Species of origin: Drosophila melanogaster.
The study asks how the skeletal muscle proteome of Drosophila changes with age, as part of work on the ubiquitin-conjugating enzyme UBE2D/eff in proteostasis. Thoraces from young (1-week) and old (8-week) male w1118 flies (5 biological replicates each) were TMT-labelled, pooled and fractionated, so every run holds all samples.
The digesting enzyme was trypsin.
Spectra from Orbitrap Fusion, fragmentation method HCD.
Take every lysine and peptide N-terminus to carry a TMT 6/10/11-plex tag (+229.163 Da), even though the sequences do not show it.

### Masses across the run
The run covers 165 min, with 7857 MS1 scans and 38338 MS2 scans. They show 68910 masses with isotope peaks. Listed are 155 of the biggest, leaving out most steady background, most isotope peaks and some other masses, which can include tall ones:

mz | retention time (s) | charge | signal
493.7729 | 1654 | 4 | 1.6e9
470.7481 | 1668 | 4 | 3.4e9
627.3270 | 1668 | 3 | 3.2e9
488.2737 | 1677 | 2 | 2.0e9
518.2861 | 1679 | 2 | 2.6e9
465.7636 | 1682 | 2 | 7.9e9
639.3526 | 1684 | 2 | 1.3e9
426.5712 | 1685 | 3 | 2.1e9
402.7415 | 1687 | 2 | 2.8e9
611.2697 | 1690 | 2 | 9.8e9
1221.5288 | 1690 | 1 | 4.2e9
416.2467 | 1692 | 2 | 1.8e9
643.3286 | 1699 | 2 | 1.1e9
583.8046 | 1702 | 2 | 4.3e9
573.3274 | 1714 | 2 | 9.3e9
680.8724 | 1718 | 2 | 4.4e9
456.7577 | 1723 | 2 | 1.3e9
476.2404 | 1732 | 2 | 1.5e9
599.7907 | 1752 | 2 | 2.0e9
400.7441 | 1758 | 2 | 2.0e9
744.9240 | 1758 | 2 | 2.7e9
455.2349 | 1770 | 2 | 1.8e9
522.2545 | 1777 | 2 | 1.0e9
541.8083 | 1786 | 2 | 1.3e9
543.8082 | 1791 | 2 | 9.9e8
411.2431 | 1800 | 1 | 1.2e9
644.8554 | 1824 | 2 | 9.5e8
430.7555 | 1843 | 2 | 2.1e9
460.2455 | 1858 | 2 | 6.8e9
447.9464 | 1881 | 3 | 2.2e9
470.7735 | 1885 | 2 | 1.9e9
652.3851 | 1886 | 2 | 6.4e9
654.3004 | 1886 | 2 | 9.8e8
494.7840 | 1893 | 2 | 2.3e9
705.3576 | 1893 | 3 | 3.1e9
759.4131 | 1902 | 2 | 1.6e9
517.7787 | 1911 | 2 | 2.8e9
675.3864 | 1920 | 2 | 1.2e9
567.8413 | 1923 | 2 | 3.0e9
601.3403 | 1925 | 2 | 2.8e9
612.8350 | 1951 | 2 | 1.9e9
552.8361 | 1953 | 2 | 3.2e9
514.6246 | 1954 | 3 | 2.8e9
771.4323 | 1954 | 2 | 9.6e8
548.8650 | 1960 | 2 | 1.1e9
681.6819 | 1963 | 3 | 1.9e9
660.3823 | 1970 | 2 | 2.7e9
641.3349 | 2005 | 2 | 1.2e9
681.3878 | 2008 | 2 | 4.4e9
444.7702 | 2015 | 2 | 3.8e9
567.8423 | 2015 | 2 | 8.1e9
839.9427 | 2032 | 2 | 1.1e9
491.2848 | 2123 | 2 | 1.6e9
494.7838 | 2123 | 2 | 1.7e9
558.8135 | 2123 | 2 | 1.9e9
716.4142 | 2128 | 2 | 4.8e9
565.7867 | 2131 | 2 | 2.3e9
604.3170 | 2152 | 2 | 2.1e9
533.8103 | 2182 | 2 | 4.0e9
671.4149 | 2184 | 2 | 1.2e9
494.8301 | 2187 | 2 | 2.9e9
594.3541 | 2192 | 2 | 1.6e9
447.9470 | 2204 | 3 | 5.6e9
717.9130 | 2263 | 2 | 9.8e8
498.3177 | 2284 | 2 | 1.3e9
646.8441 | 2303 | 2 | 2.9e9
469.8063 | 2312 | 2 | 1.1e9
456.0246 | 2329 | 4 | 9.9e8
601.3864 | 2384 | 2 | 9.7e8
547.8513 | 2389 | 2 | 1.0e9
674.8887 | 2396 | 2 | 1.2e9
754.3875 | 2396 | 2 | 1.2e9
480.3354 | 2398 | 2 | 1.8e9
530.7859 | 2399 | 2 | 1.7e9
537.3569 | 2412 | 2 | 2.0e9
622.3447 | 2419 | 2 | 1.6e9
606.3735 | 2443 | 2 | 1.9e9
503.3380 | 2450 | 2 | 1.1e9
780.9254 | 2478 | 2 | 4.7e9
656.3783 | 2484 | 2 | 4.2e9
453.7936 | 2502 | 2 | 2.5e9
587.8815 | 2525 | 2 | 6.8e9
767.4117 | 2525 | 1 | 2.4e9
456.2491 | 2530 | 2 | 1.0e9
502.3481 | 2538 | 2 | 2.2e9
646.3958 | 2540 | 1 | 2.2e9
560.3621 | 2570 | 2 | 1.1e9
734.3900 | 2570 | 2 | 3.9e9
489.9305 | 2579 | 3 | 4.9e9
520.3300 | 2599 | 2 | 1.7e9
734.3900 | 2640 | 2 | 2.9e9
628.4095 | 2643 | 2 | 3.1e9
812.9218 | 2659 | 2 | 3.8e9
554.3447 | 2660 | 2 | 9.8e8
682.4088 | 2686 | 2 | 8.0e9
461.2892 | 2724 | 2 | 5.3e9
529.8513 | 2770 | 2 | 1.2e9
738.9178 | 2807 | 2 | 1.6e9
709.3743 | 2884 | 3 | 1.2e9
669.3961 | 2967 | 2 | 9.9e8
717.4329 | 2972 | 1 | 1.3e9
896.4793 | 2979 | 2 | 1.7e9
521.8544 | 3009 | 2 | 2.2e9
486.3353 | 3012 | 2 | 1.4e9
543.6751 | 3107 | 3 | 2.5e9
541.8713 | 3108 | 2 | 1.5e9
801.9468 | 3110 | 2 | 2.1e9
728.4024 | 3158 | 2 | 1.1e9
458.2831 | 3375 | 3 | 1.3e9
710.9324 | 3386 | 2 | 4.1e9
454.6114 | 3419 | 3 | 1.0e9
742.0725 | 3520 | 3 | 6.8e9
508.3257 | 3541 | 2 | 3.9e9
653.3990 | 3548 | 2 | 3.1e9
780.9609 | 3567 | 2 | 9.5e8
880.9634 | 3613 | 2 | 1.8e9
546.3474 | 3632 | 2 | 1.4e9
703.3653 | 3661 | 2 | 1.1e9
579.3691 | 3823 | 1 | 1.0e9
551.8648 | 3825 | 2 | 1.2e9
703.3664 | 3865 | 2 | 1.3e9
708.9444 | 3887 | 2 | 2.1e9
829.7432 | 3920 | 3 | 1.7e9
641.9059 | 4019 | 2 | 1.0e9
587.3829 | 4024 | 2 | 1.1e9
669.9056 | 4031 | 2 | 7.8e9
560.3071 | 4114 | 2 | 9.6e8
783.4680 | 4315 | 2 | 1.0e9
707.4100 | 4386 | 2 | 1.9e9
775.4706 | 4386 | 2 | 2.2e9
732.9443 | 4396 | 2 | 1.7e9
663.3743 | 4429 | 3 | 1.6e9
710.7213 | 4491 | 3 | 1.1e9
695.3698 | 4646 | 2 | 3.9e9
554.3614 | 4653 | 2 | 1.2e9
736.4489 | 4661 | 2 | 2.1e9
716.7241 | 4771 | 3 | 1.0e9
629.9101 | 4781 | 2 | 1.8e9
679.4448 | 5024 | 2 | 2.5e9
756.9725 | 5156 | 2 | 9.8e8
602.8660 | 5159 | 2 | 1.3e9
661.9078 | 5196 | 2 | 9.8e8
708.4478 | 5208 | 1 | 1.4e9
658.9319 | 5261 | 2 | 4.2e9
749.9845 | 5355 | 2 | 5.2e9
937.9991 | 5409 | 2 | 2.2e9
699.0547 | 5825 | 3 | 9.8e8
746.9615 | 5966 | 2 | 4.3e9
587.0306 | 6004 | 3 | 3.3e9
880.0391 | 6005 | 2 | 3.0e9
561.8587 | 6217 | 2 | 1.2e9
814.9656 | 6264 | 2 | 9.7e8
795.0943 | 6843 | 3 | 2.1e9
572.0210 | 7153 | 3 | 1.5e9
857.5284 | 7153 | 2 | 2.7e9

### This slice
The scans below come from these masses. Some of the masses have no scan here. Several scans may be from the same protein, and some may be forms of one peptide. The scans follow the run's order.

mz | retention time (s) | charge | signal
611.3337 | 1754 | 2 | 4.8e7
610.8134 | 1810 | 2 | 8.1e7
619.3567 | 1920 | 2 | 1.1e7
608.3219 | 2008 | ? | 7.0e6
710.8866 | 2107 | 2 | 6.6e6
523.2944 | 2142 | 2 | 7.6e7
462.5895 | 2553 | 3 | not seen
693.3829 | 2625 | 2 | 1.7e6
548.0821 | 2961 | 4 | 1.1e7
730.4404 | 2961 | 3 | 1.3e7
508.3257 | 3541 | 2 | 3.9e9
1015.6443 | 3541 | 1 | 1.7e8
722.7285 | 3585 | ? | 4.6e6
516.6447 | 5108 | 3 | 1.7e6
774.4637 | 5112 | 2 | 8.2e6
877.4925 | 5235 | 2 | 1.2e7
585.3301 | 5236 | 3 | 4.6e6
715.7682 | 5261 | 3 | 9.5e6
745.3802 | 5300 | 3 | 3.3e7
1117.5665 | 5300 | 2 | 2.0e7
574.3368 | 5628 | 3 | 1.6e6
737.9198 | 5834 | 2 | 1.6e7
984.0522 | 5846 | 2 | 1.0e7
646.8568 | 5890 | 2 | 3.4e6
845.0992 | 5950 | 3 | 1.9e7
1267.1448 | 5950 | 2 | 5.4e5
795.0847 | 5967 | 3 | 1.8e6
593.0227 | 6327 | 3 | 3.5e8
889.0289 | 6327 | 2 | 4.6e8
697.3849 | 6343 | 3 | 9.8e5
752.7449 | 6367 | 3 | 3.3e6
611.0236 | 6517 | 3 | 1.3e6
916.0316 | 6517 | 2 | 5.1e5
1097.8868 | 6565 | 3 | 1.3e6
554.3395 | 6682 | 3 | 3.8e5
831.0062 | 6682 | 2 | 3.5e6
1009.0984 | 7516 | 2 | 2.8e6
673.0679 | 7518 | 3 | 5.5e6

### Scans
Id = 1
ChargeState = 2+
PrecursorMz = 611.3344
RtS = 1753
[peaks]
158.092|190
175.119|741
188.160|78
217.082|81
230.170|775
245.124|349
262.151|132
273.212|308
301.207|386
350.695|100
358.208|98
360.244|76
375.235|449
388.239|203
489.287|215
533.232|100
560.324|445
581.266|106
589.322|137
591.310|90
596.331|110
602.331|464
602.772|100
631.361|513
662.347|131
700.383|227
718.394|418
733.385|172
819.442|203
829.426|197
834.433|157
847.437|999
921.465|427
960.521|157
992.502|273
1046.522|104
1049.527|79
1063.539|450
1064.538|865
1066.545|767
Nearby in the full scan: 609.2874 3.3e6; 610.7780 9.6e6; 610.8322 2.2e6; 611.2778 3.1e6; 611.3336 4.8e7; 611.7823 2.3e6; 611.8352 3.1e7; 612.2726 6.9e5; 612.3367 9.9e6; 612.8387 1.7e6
Annotation:
175.119 y1
262.151 y2
375.235 y3
591.310 y5
662.347 y6
733.385 y7
834.433 y8
921.465 y9
301.207 b1
388.239 b2
489.287 b3
560.324 b4
631.361 b5
718.394 b6
847.437 b7
960.521 b8
158.092 y1-NH3
245.124 y2-NH3
358.208 y3-NH3
700.383 b6-H2O
829.426 b7-H2O
273.212 a1
360.244 a2
819.442 a7
602.331 precursor-H2O++
217.082 int SE
230.170 tag ion
First choice: ASTAASEISR
ID confidence: near certain, 99%

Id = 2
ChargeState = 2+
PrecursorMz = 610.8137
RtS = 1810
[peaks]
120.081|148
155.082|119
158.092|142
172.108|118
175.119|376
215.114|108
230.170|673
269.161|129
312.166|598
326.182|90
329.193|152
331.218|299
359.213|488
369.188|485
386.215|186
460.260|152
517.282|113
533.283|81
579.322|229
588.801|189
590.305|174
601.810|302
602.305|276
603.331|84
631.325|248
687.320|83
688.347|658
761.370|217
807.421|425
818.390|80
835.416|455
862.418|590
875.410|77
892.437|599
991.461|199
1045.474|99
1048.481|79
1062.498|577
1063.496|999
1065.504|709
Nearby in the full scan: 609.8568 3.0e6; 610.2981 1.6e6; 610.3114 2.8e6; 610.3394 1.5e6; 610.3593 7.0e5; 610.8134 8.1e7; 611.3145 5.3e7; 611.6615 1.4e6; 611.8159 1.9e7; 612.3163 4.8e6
Annotation:
175.119 y1
329.193 y3
386.215 y4
533.283 y5
590.305 y6
761.370 y8
862.418 y9
359.213 b1
460.260 b2
517.282 b3
631.325 b4
688.347 b5
835.416 b6
892.437 b7
158.092 y1-NH3
215.114 y2-NH3
312.166 y3-NH3
369.188 y4-NH3
687.320 y7-NH3
818.390 b6-NH3
875.410 b7-NH3
331.218 a1
603.331 a4
807.421 a6
601.810 precursor-H2O++
602.305 precursor-NH3++
155.082 int GP
120.081 immonium F
230.170 tag ion
First choice: ETGNGFGPGR
ID confidence: near certain, 99%

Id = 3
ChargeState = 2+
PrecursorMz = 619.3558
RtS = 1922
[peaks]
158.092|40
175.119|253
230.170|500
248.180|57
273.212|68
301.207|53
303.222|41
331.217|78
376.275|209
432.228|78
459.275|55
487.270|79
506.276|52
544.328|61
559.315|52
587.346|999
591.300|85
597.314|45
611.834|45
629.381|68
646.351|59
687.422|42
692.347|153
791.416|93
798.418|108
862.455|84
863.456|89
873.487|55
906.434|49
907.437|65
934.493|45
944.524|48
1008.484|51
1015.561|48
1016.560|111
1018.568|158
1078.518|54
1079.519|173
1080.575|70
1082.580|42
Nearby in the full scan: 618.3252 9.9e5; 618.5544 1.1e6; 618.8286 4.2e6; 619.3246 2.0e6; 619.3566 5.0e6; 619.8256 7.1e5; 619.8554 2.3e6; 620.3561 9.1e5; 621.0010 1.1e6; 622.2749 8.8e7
Annotation:
376.275 y1
432.228 b2
230.170 tag ion
First choice: SDLETSK
ID confidence: long shot, 35%
Other candidates: something else (likely, 65%)
Probable second peptide in the scan: TMETVAAER, charge 2, m/z 618.83; its peaks: y1 175.119, b3 591.300, y6 646.351, b4 692.347, b5 791.416, b6 862.455, y8 906.434

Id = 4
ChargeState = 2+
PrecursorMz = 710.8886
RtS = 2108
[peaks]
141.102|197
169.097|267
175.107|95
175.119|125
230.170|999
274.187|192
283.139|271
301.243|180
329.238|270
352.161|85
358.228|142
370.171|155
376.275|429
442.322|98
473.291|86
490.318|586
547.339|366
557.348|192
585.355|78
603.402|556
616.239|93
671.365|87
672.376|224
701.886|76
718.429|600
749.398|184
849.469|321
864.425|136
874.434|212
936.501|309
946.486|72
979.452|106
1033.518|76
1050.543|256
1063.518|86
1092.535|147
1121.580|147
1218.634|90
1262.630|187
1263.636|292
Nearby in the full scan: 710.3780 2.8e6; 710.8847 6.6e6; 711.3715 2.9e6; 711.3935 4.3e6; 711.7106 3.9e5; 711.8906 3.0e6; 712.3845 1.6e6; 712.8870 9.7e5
Annotation:
376.275 y1
490.318 y2
547.339 y3
749.398 y5
864.425 y6
979.452 y7
1092.535 y8
329.238 b1
442.322 b2
557.348 b3
672.376 b4
874.434 b6
473.291 y2-NH3
301.243 a1
701.886 precursor-H2O++
230.170 tag ion
First choice: VIDDSDGNK
ID confidence: near certain, 99%

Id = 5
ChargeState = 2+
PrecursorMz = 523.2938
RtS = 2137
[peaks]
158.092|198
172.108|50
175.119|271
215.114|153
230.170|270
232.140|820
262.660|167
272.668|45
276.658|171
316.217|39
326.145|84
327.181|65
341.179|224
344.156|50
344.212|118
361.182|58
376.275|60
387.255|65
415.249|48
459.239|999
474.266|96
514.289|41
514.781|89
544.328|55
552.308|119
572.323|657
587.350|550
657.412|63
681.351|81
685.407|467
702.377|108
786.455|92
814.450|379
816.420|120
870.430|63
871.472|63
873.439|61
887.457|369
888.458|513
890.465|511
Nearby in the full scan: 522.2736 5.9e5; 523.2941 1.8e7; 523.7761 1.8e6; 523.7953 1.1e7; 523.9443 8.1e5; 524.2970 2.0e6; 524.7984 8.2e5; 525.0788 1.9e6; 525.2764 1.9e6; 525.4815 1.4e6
Annotation:
175.119 y1
232.140 y2
361.182 y3
474.266 y4
587.350 y5
702.377 y6
344.212 b1
459.239 b2
572.323 b3
685.407 b4
814.450 b5
871.472 b6
158.092 y1-NH3
215.114 y2-NH3
344.156 y3-NH3
316.217 a1
544.328 a3
657.412 a4
786.455 a5
514.289 precursor-H2O++
514.781 precursor-NH3++
230.170 tag ion
First choice: NDILEGR
ID confidence: near certain, 99%

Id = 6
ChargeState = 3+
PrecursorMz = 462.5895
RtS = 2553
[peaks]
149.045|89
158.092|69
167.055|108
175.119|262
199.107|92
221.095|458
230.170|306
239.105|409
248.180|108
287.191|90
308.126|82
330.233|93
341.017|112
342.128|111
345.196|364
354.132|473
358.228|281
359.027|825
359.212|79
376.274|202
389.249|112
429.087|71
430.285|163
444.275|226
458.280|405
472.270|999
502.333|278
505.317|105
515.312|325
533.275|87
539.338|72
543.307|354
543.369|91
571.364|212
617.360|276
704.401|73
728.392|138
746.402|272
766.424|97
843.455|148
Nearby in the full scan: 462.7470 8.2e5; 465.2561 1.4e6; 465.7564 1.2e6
Annotation:
175.119 y1
389.249 y3
502.333 y4
617.360 y5
746.402 y6
843.455 y7
287.191 b1
358.228 b2
472.270 b3
543.307 b4
158.092 y1-NH3
728.392 y6-H2O
330.233 a2
444.275 a3
515.312 a4
342.128 int PED
230.170 tag ion
First choice: GANAPEDLTLR
ID confidence: near certain, 99%

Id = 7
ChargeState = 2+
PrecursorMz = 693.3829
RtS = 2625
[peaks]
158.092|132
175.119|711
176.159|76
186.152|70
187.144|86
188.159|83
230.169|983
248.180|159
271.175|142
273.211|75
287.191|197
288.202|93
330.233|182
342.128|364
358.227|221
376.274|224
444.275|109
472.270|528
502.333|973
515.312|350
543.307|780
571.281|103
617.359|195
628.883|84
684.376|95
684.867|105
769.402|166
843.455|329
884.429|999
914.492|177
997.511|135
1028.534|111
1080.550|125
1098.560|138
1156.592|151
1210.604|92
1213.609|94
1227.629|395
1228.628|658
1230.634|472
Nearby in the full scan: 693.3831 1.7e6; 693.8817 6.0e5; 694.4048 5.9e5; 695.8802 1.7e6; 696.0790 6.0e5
Same neutral mass as scan 6, at another charge. The peaks in common include that scan's b1, b2, b3, b4, y1, y4, y5 and y7.
Annotation:
175.119 y1
288.202 y2
502.333 y4
617.359 y5
843.455 y7
914.492 y8
1028.534 y9
287.191 b1
358.227 b2
472.270 b3
543.307 b4
769.402 b6
884.429 b7
997.511 b8
1098.560 b9
158.092 y1-NH3
271.175 y2-NH3
1080.550 b9-H2O
330.233 a2
444.275 a3
515.312 a4
684.376 precursor-H2O++
684.867 precursor-NH3++
342.128 int PED
230.169 tag ion
First choice: GANAPEDLTLR
ID confidence: near certain, 99%

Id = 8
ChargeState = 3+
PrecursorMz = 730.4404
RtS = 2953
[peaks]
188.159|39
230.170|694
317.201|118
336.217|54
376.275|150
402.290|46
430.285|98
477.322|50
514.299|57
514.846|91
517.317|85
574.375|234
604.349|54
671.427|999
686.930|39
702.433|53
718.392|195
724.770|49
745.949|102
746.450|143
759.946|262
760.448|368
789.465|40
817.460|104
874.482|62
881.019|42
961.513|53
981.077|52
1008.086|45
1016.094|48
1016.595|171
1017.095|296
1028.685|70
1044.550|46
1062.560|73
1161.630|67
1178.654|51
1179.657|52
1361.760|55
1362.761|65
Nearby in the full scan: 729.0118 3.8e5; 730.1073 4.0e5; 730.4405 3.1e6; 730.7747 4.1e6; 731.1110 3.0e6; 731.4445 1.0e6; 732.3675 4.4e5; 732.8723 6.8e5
Annotation:
376.275 y1
477.322 y2
574.375 y3
671.427 y4
336.217 y4++
1028.685 y5
514.846 y5++
686.930 y9++
317.201 b1
430.285 b2
517.317 b3
604.349 b4
718.392 b5
817.460 b6
874.482 b7
961.513 b8
1062.560 b9
1161.630 b10
759.946 b11++
1044.550 b9-H2O
402.290 a2
789.465 a6
724.770 precursor-NH3+++
230.170 tag ion
760.448 b11++ isotope
First choice: SLSSNVGSTVKPPTK
ID confidence: near certain, 99%

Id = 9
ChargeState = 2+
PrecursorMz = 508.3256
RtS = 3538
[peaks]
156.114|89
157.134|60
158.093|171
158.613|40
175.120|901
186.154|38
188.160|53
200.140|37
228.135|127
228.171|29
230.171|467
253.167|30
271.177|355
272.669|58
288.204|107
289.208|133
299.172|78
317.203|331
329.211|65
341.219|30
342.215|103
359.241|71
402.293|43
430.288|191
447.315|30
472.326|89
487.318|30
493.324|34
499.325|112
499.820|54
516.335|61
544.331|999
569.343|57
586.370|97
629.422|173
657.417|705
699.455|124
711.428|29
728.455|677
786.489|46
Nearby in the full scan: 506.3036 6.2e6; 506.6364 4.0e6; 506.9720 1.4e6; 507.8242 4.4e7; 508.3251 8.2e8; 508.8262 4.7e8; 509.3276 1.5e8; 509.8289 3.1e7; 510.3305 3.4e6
Annotation:
175.120 y1
288.204 y2
359.241 y3
472.326 y4
586.370 y5
699.455 y6
317.203 b1
430.288 b2
544.331 b3
657.417 b4
728.455 b5
158.093 y1-NH3
271.177 y2-NH3
342.215 y3-NH3
569.343 y5-NH3
711.428 b5-NH3
289.208 a1
402.293 a2
516.335 a3
629.422 a4
499.325 precursor-H2O++
499.820 precursor-NH3++
200.140 int LN-CO
228.135 int LN
299.172 int NLA
341.219 int LNL
230.171 tag ion
First choice: SLNLALR
ID confidence: near certain, 99%

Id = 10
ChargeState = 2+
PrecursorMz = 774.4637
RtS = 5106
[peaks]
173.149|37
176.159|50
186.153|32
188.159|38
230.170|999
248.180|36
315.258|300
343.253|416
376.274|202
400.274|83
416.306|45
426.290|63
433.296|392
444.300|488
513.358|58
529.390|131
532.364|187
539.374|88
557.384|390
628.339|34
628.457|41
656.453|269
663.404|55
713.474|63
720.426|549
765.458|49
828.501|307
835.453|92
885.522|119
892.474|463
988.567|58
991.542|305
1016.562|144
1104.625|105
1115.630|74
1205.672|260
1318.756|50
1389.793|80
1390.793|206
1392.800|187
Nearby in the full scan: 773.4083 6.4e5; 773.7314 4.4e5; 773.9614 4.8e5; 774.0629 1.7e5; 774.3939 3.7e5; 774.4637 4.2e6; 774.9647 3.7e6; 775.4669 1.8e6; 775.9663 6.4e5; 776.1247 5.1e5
Annotation:
376.274 y1
433.296 y2
532.364 y3
663.404 y4
720.426 y5
835.453 y6
892.474 y7
991.542 y8
1104.625 y9
1205.672 y10
343.253 b1
444.300 b2
557.384 b3
656.453 b4
713.474 b5
828.501 b6
885.522 b7
1016.562 b8
1115.630 b9
426.290 b2-H2O
539.374 b3-H2O
315.258 a1
416.306 a2
529.390 a3
628.457 a4
988.567 a8
765.458 precursor-H2O++
230.170 tag ion
First choice: ITIVGDGMVGK
ID confidence: near certain, 99%

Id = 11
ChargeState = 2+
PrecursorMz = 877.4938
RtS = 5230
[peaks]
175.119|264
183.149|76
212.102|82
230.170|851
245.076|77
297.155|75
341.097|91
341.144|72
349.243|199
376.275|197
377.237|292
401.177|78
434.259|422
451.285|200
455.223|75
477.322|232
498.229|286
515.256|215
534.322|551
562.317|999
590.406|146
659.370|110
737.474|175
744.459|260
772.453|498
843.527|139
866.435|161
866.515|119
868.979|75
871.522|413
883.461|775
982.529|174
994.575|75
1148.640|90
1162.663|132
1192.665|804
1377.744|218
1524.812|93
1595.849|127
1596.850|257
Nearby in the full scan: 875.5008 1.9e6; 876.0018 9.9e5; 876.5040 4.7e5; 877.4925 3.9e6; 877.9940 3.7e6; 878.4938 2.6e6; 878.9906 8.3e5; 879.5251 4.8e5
Annotation:
175.119 y1
515.256 y4
883.461 y8
982.529 y9
1192.665 y11
1377.744 y13
377.237 b1
434.259 b2
562.317 b3
659.370 b4
772.453 b5
871.522 b6
401.177 y3-NH3
498.229 y4-NH3
866.435 y8-NH3
349.243 a1
534.322 a3
744.459 a5
843.527 a6
868.979 precursor-NH3++
212.102 int PN
341.144 int PNE
230.170 tag ion
First choice: FGQPIVPGLTPNER
ID confidence: near certain, 99%

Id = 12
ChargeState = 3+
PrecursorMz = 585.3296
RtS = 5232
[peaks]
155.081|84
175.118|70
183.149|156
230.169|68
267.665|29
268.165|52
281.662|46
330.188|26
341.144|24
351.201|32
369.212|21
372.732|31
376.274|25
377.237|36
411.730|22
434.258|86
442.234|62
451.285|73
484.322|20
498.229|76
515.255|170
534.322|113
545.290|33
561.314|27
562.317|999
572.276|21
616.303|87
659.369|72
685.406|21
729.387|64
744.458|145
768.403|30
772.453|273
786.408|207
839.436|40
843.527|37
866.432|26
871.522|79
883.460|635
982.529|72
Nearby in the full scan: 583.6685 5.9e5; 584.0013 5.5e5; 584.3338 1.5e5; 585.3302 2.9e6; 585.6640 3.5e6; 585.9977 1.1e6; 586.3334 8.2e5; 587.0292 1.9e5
The same neutral mass as scan 11, in a different charge state and at about the same time. The peaks in common include that scan's b3, b4, b5, b6, y1, y4, y8 and y9.
Annotation:
175.118 y1
515.255 y4
616.303 y5
729.387 y6
786.408 y7
883.460 y8
442.234 y8++
982.529 y9
377.237 b1
434.258 b2
562.317 b3
659.369 b4
772.453 b5
871.522 b6
498.229 y4-NH3
768.403 y7-H2O
866.432 y8-NH3
545.290 b3-NH3
534.322 a3
744.458 a5
843.527 a6
155.081 int PG
268.165 int PGL
341.144 int PNE
369.212 int PGLT
230.169 tag ion
First choice: FGQPIVPGLTPNER
ID confidence: near certain, 99%

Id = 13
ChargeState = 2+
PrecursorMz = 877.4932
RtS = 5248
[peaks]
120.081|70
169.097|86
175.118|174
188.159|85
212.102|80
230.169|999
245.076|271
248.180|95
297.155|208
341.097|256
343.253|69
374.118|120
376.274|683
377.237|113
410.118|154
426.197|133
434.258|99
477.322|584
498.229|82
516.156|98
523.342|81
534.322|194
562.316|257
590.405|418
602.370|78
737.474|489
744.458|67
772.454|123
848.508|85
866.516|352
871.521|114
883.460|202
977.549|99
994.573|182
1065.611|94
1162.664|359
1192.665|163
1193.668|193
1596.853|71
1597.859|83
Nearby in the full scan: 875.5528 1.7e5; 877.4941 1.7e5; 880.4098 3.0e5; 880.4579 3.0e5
Same precursor as scan 11 and at about the same time. Recurring here: that scan's b1, b2, b3, b5, b6, y1, y8 and y11.
Annotation:
175.118 y1
883.460 y8
1192.665 y11
377.237 b1
434.258 b2
562.316 b3
772.454 b5
871.521 b6
498.229 y4-NH3
534.322 a3
744.458 a5
120.081 immonium F
230.169 tag ion
1193.668 y11 isotope
First choice: FGQPIVPGLTPNER
ID confidence: very likely, 90%

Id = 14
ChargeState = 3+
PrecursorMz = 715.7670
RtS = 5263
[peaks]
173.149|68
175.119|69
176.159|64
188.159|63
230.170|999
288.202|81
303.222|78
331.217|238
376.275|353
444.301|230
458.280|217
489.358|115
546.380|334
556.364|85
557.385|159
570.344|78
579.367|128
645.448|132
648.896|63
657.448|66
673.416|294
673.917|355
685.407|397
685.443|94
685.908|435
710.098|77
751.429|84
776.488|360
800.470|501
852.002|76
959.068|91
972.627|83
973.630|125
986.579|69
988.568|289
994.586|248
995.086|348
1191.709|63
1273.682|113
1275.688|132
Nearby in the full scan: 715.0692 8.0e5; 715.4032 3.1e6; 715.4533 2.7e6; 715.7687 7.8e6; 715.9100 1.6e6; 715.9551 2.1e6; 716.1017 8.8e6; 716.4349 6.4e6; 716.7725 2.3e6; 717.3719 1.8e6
Annotation:
376.275 y1
489.358 y2
546.380 y3
645.448 y4
776.488 y5
988.568 y7
673.416 y8++
331.217 b1
444.301 b2
557.385 b3
685.443 b4
800.470 b5
579.367 b6++
685.407 b8++
303.222 a1
657.448 a4
710.098 precursor-NH3+++
570.344 int DKP
230.170 tag ion
673.917 y8++ isotope
685.908 b8++ isotope
First choice: TLLQDKPDMVGLK
ID confidence: near certain, 99%

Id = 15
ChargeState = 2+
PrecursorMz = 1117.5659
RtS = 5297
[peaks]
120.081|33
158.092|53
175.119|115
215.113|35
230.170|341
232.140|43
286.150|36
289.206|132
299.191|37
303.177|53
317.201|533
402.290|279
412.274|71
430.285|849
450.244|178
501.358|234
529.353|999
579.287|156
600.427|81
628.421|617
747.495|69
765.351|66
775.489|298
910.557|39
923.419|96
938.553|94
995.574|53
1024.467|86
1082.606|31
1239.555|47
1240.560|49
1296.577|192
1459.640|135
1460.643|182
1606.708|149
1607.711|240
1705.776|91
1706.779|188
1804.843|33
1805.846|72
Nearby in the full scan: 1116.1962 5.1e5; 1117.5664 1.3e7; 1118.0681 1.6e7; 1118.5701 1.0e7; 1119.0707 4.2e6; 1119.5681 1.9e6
Annotation:
175.119 y1
232.140 y2
303.177 y3
450.244 y4
579.287 y5
765.351 y7
923.419 y9
1024.467 y10
1239.555 y12
1296.577 y13
1459.640 y14
1606.708 y15
1705.776 y16
1804.843 y17
317.201 b1
430.285 b2
529.353 b3
628.421 b4
775.489 b5
938.553 b6
995.574 b7
1082.606 b8
158.092 y1-NH3
215.113 y2-NH3
286.150 y3-NH3
412.274 b2-H2O
289.206 a1
402.290 a2
501.358 a3
600.427 a4
747.495 a5
910.557 a6
120.081 immonium F
230.170 tag ion
1240.560 y12 isotope
1460.643 y14 isotope
1607.711 y15 isotope
1805.846 y17 isotope
First choice: SLVVFYGSQTGTGEEFAGR
ID confidence: near certain, 99%

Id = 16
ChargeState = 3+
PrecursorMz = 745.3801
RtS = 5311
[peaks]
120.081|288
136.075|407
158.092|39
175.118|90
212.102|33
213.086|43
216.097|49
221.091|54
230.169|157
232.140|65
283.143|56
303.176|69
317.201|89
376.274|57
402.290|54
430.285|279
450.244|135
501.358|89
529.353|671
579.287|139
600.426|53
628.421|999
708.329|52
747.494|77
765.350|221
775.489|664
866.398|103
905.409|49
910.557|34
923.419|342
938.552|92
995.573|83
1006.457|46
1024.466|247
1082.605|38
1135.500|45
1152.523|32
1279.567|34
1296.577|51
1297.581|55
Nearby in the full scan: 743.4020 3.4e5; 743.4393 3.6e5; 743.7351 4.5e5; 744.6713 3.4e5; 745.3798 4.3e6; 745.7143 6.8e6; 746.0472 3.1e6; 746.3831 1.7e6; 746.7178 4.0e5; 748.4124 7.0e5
The same neutral mass as scan 15, at another charge and at about the same time. Recurring here: that scan's y2, y3, y4, y5, y7, y9, y10 and y13.
Annotation:
175.118 y1
232.140 y2
303.176 y3
450.244 y4
579.287 y5
708.329 y6
765.350 y7
866.398 y8
923.419 y9
1024.466 y10
1152.523 y11
1296.577 y13
317.201 b1
430.285 b2
529.353 b3
628.421 b4
775.489 b5
938.552 b6
995.573 b7
1082.605 b8
158.092 y1-NH3
905.409 y9-H2O
1006.457 y10-H2O
1135.500 y11-NH3
402.290 a2
501.358 a3
600.426 a4
747.494 a5
910.557 a6
216.097 int SQ
221.091 int YG
120.081 immonium F
136.075 immonium Y
230.169 tag ion
1297.581 y13 isotope
First choice: SLVVFYGSQTGTGEEFAGR
ID confidence: near certain, 99%

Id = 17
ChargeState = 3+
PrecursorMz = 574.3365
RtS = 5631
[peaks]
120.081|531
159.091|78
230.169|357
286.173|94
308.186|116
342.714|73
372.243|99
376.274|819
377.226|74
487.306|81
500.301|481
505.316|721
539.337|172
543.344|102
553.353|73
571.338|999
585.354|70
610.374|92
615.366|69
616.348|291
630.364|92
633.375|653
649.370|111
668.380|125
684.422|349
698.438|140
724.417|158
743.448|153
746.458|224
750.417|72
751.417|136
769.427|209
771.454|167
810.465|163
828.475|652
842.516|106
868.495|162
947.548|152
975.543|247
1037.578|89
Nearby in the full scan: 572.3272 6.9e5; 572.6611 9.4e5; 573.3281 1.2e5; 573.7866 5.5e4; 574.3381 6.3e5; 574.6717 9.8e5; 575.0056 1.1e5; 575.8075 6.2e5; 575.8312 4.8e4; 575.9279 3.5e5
Annotation:
376.274 y1
505.316 y2
633.375 y3
746.458 y4
1037.578 y7
372.243 b2
500.301 b3
571.338 b4
684.422 b5
771.454 b6
828.475 b7
975.543 b8
487.306 y2-H2O
615.366 y3-H2O
616.348 y3-NH3
308.186 y3-H2O++
810.465 b7-H2O
543.344 a4
947.548 a8
120.081 immonium F
230.169 tag ion
First choice: AAQAISGFLQEK
ID confidence: near certain, 99%

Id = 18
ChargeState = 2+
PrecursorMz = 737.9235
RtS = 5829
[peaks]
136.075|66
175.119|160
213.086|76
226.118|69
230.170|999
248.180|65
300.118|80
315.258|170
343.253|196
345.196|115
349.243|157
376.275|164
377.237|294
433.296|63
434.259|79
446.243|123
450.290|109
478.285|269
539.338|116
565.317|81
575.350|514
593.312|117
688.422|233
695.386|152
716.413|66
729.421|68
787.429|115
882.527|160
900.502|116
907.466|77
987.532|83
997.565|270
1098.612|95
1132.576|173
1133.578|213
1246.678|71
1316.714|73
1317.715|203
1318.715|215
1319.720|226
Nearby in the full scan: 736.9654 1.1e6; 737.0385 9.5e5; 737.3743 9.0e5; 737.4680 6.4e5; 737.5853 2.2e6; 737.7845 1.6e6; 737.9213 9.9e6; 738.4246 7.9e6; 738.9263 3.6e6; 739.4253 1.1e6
Annotation:
175.119 y1
787.429 y7
997.565 y9
1098.612 y10
377.237 b1
478.285 b2
688.422 b4
900.502 b6
987.532 b7
349.243 a1
450.290 a2
300.118 int PDS
230.170 tag ion
First choice: FTPLPDSLISR
ID confidence: near certain, 99%

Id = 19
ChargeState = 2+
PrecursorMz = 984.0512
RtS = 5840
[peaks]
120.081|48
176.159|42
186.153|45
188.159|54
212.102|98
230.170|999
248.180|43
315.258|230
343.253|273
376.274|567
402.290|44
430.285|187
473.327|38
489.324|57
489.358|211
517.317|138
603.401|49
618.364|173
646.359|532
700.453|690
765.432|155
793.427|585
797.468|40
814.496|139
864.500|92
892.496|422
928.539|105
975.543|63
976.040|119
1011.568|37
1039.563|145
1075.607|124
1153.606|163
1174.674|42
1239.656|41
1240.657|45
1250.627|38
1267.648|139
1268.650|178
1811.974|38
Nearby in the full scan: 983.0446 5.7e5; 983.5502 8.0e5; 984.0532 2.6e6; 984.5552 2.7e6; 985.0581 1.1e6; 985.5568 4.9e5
Annotation:
376.274 y1
489.358 y2
603.401 y3
700.453 y4
814.496 y5
928.539 y6
1075.607 y7
1174.674 y8
343.253 b1
430.285 b2
517.317 b3
646.359 b4
793.427 b5
892.496 b6
1039.563 b7
1153.606 b8
1267.648 b9
797.468 y5-NH3
1250.627 b9-NH3
315.258 a1
402.290 a2
489.324 a3
618.364 a4
765.432 a5
864.500 a6
1011.568 a7
1239.656 a9
975.543 precursor-NH3++
212.102 int NP
120.081 immonium F
230.170 tag ion
976.040 precursor-NH3++ isotope
1240.657 a9 isotope
1268.650 b9 isotope
First choice: LSSEFVFNNPNIK
ID confidence: near certain, 99%

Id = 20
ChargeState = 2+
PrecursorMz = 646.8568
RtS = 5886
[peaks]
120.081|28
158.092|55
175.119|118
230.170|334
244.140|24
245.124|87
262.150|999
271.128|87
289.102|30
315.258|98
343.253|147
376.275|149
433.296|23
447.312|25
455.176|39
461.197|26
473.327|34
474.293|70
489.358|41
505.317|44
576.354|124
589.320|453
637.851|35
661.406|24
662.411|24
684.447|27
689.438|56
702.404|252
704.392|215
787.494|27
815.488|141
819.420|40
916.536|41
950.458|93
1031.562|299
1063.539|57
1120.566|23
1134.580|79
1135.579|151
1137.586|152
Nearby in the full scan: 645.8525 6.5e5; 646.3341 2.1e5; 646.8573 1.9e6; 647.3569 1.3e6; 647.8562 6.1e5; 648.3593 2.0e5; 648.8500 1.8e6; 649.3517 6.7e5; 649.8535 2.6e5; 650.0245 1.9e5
Annotation:
175.119 y1
262.150 y2
704.392 y6
819.420 y7
950.458 y8
343.253 b1
474.293 b2
589.320 b3
702.404 b4
815.488 b5
916.536 b6
1031.562 b7
158.092 y1-NH3
244.140 y2-H2O
245.124 y2-NH3
461.197 y4-NH3
315.258 a1
787.494 a5
637.851 precursor-H2O++
230.170 tag ion
First choice: LMDLLTDSR
ID confidence: near certain, 99%

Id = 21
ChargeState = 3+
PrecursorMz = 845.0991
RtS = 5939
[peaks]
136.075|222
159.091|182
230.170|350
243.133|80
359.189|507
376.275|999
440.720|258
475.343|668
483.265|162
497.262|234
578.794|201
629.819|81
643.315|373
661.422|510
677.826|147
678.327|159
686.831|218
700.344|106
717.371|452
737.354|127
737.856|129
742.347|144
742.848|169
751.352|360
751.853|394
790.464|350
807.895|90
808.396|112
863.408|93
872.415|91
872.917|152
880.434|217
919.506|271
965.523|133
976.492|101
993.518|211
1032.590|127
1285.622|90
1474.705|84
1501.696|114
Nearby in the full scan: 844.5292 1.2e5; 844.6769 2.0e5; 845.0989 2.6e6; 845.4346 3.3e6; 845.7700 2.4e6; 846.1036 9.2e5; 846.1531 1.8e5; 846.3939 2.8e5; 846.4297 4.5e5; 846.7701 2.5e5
Annotation:
376.275 y1
475.343 y2
661.422 y3
790.464 y4
919.506 y5
1032.590 y6
717.371 b4
359.189 b4++
880.434 b5
440.720 b5++
993.518 b6
497.262 b6++
578.794 b7++
1285.622 b8
643.315 b8++
686.831 b9++
1501.696 b10
751.352 b10++
807.895 b11++
872.415 b12++
700.344 b4-NH3
863.408 b5-NH3
976.492 b6-NH3
677.826 b9-H2O++
742.347 b10-H2O++
965.523 a6
243.133 int EL
136.075 immonium Y
159.091 immonium W
230.170 tag ion
678.327 b9-H2O++ isotope
742.848 b10-H2O++ isotope
751.853 b10++ isotope
808.396 b11++ isotope
872.917 b12++ isotope
First choice: RSEDYIYESELEEWVK
ID confidence: near certain, 99%

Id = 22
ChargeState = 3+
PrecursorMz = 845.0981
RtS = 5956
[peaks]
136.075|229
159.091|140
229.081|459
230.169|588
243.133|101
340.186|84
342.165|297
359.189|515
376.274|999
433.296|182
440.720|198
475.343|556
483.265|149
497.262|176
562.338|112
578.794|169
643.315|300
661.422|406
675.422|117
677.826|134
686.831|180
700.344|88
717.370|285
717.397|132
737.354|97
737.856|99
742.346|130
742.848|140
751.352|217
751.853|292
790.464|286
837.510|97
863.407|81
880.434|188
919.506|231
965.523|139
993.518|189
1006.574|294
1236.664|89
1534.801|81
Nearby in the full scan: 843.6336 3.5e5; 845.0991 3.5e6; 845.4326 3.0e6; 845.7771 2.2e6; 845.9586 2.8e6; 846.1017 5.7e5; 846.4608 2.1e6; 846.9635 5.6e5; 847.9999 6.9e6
Same precursor as scan 21 and at about the same time. Shared peaks include that scan's b8++, b9++, b10++, y1, y2, y3, y4 and y5.
Annotation:
376.274 y1
475.343 y2
661.422 y3
790.464 y4
919.506 y5
717.370 b4
359.189 b4++
880.434 b5
440.720 b5++
993.518 b6
497.262 b6++
578.794 b7++
643.315 b8++
686.831 b9++
751.352 b10++
700.344 b4-NH3
863.407 b5-NH3
677.826 b9-H2O++
742.346 b10-H2O++
965.523 a6
243.133 int EL
136.075 immonium Y
159.091 immonium W
230.169 tag ion
742.848 b10-H2O++ isotope
751.853 b10++ isotope
First choice: RSEDYIYESELEEWVK
ID confidence: near certain, 99%

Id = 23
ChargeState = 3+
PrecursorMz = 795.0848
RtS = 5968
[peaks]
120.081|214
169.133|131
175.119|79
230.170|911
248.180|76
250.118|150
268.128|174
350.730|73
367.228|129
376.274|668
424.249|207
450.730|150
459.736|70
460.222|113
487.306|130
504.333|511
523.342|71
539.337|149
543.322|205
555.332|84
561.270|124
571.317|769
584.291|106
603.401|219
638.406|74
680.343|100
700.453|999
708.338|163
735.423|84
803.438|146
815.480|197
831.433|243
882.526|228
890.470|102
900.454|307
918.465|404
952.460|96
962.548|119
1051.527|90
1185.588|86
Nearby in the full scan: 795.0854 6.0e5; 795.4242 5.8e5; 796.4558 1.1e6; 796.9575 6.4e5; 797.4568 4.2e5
Annotation:
376.274 y1
504.333 y2
603.401 y3
700.453 y4
350.730 y4++
815.480 y5
962.548 y6
367.228 b1
424.249 b2
571.317 b3
831.433 b5
918.465 b6
459.736 b6++
487.306 y2-NH3
900.454 b6-H2O
450.730 b6-H2O++
1185.588 b9-H2O
543.322 a3
803.438 a5
890.470 a6
120.081 immonium F
230.170 tag ion
First choice: HGFPYSPTSFAFDPVQK
ID confidence: near certain, 99%

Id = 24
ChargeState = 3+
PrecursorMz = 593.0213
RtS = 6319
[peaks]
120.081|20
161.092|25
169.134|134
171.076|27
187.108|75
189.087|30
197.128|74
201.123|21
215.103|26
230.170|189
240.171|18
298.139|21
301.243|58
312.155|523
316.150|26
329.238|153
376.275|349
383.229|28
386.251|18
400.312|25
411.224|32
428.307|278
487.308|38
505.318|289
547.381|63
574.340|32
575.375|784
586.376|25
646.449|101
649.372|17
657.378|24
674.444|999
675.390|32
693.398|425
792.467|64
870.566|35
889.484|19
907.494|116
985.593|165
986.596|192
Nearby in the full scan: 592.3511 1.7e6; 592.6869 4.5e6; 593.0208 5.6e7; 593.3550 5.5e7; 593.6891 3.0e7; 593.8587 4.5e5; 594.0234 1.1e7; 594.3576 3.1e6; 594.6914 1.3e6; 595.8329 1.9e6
Annotation:
376.275 y1
505.318 y2
693.398 y4
792.467 y5
907.494 y6
329.238 b1
428.307 b2
575.375 b3
674.444 b4
870.566 b6
985.593 b7
487.308 y2-H2O
574.340 y3-H2O
675.390 y4-H2O
889.484 y6-H2O
301.243 a1
400.312 a2
547.381 a3
646.449 a4
161.092 int TS-CO
169.134 int VP-CO
171.076 int TS-H2O
187.108 int VD-CO
189.087 int TS
197.128 int VP
201.123 int VT
215.103 int VD
298.139 int DVT-H2O
312.155 int PVD
316.150 int DVT
411.224 int VPVD
120.081 immonium F
230.170 tag ion
986.596 b7 isotope
First choice: VVFVPVDVTSEK
ID confidence: near certain, 99%

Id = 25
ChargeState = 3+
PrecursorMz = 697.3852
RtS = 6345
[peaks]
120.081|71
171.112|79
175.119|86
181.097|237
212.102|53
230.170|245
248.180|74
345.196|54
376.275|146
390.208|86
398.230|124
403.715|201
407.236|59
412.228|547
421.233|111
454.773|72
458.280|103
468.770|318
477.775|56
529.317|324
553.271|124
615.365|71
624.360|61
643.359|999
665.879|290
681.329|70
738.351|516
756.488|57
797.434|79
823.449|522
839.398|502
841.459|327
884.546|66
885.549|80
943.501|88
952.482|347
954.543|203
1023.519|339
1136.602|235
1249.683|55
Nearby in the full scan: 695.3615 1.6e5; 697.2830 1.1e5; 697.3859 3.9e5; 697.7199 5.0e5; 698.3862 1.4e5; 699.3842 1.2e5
Annotation:
175.119 y1
345.196 b1
458.280 b2
529.317 b3
643.359 b4
841.459 b6
823.449 b6-H2O
615.365 a4
171.112 int AV
212.102 int NP
230.170 tag ion
First choice: DLANPTALLLSAVM(ox)M(ox)LR
ID confidence: toss-up, 50%
Other candidates: DLANPTLALLSAVM(ox)M(ox)LR (toss-up, 50%)
The order of two neighbouring residues is in doubt.

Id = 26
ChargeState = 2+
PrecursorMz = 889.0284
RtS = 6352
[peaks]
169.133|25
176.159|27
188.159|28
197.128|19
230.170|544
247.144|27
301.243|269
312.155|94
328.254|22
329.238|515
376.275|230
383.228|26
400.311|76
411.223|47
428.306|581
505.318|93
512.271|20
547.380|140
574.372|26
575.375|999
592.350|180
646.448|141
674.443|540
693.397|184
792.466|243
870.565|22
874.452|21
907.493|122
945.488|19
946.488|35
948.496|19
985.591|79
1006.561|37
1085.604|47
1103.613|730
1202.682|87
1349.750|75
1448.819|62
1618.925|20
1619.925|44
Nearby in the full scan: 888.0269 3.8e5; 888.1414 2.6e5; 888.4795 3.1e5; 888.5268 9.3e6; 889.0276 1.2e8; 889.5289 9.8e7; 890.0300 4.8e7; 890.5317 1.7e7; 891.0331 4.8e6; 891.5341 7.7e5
The same neutral mass as scan 24, in a different charge state. Shared peaks include that scan's b4, b6, b7, y1, y2, y4, y5 and y6.
Annotation:
376.275 y1
505.318 y2
592.350 y3
693.397 y4
792.466 y5
907.493 y6
1006.561 y7
1103.613 y8
1202.682 y9
1349.750 y10
1448.819 y11
329.238 b1
428.306 b2
575.375 b3
674.443 b4
870.565 b6
985.591 b7
1085.604 y8-H2O
301.243 a1
400.311 a2
547.380 a3
646.448 a4
169.133 int VP-CO
197.128 int VP
247.144 int VF
312.155 int PVD
411.223 int VPVD
512.271 int PVDVT
230.170 tag ion
First choice: VVFVPVDVTSEK
ID confidence: near certain, 99%

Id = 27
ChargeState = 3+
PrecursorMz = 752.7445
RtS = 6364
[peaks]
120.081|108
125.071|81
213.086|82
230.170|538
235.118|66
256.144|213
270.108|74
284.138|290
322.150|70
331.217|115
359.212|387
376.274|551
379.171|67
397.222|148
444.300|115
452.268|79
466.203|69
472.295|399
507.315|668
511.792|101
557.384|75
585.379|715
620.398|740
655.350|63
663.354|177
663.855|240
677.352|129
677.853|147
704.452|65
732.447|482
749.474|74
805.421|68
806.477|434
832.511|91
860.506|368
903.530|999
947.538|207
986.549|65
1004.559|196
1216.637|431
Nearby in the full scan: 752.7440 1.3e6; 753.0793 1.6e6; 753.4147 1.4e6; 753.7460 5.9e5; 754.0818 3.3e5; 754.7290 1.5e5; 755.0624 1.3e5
Annotation:
376.274 y1
507.315 y2
620.398 y3
806.477 y4
903.530 y5
452.268 y5++
655.350 y9++
359.212 b1
472.295 b2
585.379 b3
732.447 b4
860.506 b5
947.538 b6
1004.559 b7
1216.637 b9
677.352 b10++
986.549 b7-H2O
331.217 a1
444.300 a2
557.384 a3
704.452 a4
832.511 a5
213.086 int PD
235.118 int HP
256.144 int PW-CO
270.108 int GPD
284.138 int PW
397.222 int PWL
120.081 immonium F
230.170 tag ion
677.853 b10++ isotope
First choice: EILFQSGPDHPWLMK
ID confidence: near certain, 99%

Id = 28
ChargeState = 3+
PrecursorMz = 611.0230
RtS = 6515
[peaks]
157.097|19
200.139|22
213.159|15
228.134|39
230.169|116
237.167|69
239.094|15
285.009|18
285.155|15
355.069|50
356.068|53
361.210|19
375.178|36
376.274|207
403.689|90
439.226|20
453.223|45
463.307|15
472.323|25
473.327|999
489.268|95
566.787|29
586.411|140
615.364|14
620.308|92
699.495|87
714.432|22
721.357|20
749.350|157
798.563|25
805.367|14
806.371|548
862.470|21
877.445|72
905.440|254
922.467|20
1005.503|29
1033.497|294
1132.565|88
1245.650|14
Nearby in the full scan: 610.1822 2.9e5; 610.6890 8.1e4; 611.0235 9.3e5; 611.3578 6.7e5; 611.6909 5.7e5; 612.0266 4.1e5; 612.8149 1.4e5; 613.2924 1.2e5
Annotation:
376.274 y1
473.327 y2
237.167 y2++
586.411 y3
699.495 y4
798.563 y5
361.210 b1
489.268 b2
620.308 b3
749.350 b4
806.371 b5
905.440 b6
1033.497 b7
1132.565 b8
1245.650 b9
721.357 a4
877.445 a6
1005.503 a7
157.097 int GV
200.139 int VQ-CO
213.159 int VL
228.134 int VQ
285.155 int GVQ
230.169 tag ion
First choice: MQMEGVQVLLPK
ID confidence: near certain, 99%

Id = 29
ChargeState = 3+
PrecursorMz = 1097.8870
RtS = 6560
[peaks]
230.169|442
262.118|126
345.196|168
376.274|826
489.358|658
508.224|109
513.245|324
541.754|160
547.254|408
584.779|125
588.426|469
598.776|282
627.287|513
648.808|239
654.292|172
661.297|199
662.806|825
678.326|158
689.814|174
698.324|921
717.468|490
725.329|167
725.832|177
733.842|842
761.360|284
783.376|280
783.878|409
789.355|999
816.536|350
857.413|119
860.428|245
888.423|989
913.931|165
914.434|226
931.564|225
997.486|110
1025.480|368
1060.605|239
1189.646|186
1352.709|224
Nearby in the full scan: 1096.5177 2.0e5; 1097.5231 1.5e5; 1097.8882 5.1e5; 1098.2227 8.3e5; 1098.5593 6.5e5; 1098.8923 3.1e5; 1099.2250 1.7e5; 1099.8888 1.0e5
Annotation:
376.274 y1
489.358 y2
588.426 y3
717.468 y4
816.536 y5
931.564 y6
1060.605 y7
1189.646 y8
1352.709 y9
345.196 b1
547.254 b3
661.297 b4
789.355 b5
888.423 b6
1025.480 b7
513.245 b7++
541.754 b8++
598.776 b9++
627.287 b10++
662.806 b11++
698.324 b12++
733.842 b13++
783.376 b14++
913.931 b16++
654.292 b11-NH3++
689.814 b12-NH3++
725.329 b13-NH3++
761.360 a5
860.428 a6
997.486 a7
262.118 int FN
230.169 tag ion
725.832 b13-NH3++ isotope
783.878 b14++ isotope
914.434 b16++ isotope
First choice: DSDNQVHGNGAAAVFNLYEEDVEVIK
ID confidence: near certain, 99%

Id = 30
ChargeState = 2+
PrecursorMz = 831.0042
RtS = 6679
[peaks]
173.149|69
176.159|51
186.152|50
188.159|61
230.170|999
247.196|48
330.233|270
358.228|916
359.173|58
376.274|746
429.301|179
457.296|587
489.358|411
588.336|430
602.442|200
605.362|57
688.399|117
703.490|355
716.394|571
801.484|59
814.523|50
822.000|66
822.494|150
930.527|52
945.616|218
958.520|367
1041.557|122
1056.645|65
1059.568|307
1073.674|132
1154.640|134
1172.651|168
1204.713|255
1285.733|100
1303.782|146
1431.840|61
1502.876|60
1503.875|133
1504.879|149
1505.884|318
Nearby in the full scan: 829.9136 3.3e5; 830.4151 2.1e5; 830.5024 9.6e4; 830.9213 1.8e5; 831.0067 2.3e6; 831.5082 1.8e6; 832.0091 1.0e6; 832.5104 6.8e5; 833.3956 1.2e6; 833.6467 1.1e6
Annotation:
376.274 y1
489.358 y2
602.442 y3
703.490 y4
945.616 y6
1073.674 y7
1204.713 y8
1303.782 y9
358.228 b1
457.296 b2
588.336 b3
716.394 b4
958.520 b6
1059.568 b7
1172.651 b8
1285.733 b9
814.523 y5-H2O
1056.645 y7-NH3
1041.557 b7-H2O
1154.640 b8-H2O
330.233 a1
429.301 a2
688.399 a4
930.527 a6
822.000 precursor-H2O++
822.494 precursor-NH3++
359.173 int VMQ
230.170 tag ion
First choice: QVMQLETLLK
ID confidence: near certain, 99%

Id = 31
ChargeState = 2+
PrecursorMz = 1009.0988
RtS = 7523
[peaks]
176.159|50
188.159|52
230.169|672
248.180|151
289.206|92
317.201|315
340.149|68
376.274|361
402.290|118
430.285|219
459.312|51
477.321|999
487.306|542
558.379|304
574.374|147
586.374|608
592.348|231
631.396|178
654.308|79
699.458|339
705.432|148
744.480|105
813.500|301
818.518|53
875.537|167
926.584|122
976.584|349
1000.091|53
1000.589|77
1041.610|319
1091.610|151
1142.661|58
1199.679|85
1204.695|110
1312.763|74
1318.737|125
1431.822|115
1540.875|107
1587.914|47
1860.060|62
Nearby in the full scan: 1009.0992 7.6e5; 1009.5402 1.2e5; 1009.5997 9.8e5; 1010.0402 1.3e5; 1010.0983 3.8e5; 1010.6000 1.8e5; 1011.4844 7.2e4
Annotation:
376.274 y1
477.321 y2
592.348 y3
705.432 y4
818.518 y5
875.537 y6
976.584 y7
1091.610 y8
1204.695 y9
1318.737 y10
1431.822 y11
1587.914 y13
317.201 b1
430.285 b2
487.306 b3
586.374 b4
699.458 b5
813.500 b6
926.584 b7
1041.610 b8
1142.661 b9
1199.679 b10
1312.763 b11
1540.875 b13
289.206 a1
402.290 a2
459.312 a3
558.379 a4
1000.091 precursor-H2O++
1000.589 precursor-NH3++
230.169 tag ion
First choice: SLGVLNLDTGLLDTK
ID confidence: near certain, 99%

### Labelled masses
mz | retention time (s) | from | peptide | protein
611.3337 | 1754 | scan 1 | ASTAASEISR | Tomosyn
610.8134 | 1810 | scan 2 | ETGNGFGPGR | Map205
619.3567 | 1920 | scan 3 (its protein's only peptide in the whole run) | SDLETSK (only a guess) | Cog6, if the peptide is right (rests on one peptide)
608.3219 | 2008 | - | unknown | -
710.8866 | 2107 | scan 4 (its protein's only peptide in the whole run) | VIDDSDGNK | IP21291p (B3DNI4) (rests on one peptide)
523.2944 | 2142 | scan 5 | NDILEGR | cora
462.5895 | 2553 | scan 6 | GANAPEDLTLR | Mtpalpha
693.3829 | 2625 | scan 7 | GANAPEDLTLR | Mtpalpha
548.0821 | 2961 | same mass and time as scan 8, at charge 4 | SLSSNVGSTVKPPTK | Map205
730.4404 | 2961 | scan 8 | SLSSNVGSTVKPPTK | Map205
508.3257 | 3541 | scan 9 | SLNLALR | Idh3a
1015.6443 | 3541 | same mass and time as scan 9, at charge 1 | SLNLALR | Idh3a
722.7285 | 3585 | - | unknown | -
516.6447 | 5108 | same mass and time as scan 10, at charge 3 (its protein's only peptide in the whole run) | ITIVGDGMVGK | RhoL (rests on one peptide)
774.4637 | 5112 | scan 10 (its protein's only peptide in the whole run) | ITIVGDGMVGK | RhoL (rests on one peptide)
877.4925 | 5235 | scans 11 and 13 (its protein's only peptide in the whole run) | FGQPIVPGLTPNER | Uncharacterized protein (Q8IMK6) (rests on one peptide)
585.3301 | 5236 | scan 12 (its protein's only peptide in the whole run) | FGQPIVPGLTPNER | Uncharacterized protein (Q8IMK6) (rests on one peptide)
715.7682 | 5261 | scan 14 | TLLQDKPDMVGLK | MagR
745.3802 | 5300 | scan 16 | SLVVFYGSQTGTGEEFAGR | Cpr
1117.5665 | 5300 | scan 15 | SLVVFYGSQTGTGEEFAGR | Cpr
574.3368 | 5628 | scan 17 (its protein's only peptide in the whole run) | AAQAISGFLQEK | eIF2Bdelta (rests on one peptide)
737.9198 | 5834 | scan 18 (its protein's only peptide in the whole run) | FTPLPDSLISR | Prp6 (rests on one peptide)
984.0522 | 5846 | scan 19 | LSSEFVFNNPNIK | MagR
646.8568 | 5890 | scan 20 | LMDLLTDSR | p115
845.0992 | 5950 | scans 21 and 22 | RSEDYIYESELEEWVK | Cpr
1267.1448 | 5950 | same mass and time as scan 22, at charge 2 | RSEDYIYESELEEWVK | Cpr
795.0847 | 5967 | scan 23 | HGFPYSPTSFAFDPVQK | Tomosyn
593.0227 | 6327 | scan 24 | VVFVPVDVTSEK | scu
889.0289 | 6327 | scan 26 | VVFVPVDVTSEK | scu
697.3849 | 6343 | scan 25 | DLANPTALLLSAVM(ox)M(ox)LR (uncertain) | Idh3a, if the peptide is right
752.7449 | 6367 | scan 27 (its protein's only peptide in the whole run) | EILFQSGPDHPWLMK | FXNA-like protease (Q8MT48) (rests on one peptide)
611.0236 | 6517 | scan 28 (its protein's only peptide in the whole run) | MQMEGVQVLLPK | Spn31A (rests on one peptide)
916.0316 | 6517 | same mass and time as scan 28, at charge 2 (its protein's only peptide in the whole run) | MQMEGVQVLLPK | Spn31A (rests on one peptide)
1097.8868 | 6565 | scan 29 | DSDNQVHGNGAAAVFNLYEEDVEVIK | Map205
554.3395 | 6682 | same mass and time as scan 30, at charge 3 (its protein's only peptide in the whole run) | QVMQLETLLK | CRIF (rests on one peptide)
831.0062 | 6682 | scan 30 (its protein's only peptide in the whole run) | QVMQLETLLK | CRIF (rests on one peptide)
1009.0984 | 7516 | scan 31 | SLGVLNLDTGLLDTK | cora
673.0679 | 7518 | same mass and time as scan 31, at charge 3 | SLGVLNLDTGLLDTK | cora

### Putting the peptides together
- Scans 1 and 23: 2 peptides of Tomosyn, isoform C (Tomosyn, Q9VYK6). These scans cover residues 45-61 and 1413-1422 of its 1470 residues.
- Scans 2, 8 and 29: 3 peptides of 205 kDa microtubule-associated protein (Map205, P23226). These scans cover residues 86-121 and 874-888 of its 1185 residues.
- Scans 5 and 31: 2 peptides of Protein 4.1 homolog (cora, Q9V8R9). These scans cover residues 133-139 and 915-929 of its 1698 residues.
- Scans 14 and 19: 2 peptides of Iron-sulfur cluster assembly 1 homolog, mitochondrial (MagR, Q8T3X9). These scans cover residues 38-50 and 107-119 of its 130 residues.
- Scans 15, 16, 21 and 22: 2 peptides of NADPH--cytochrome P450 reductase (Cpr, Q27597). These scans cover residues 83-101 and 571-586 of its 679 residues.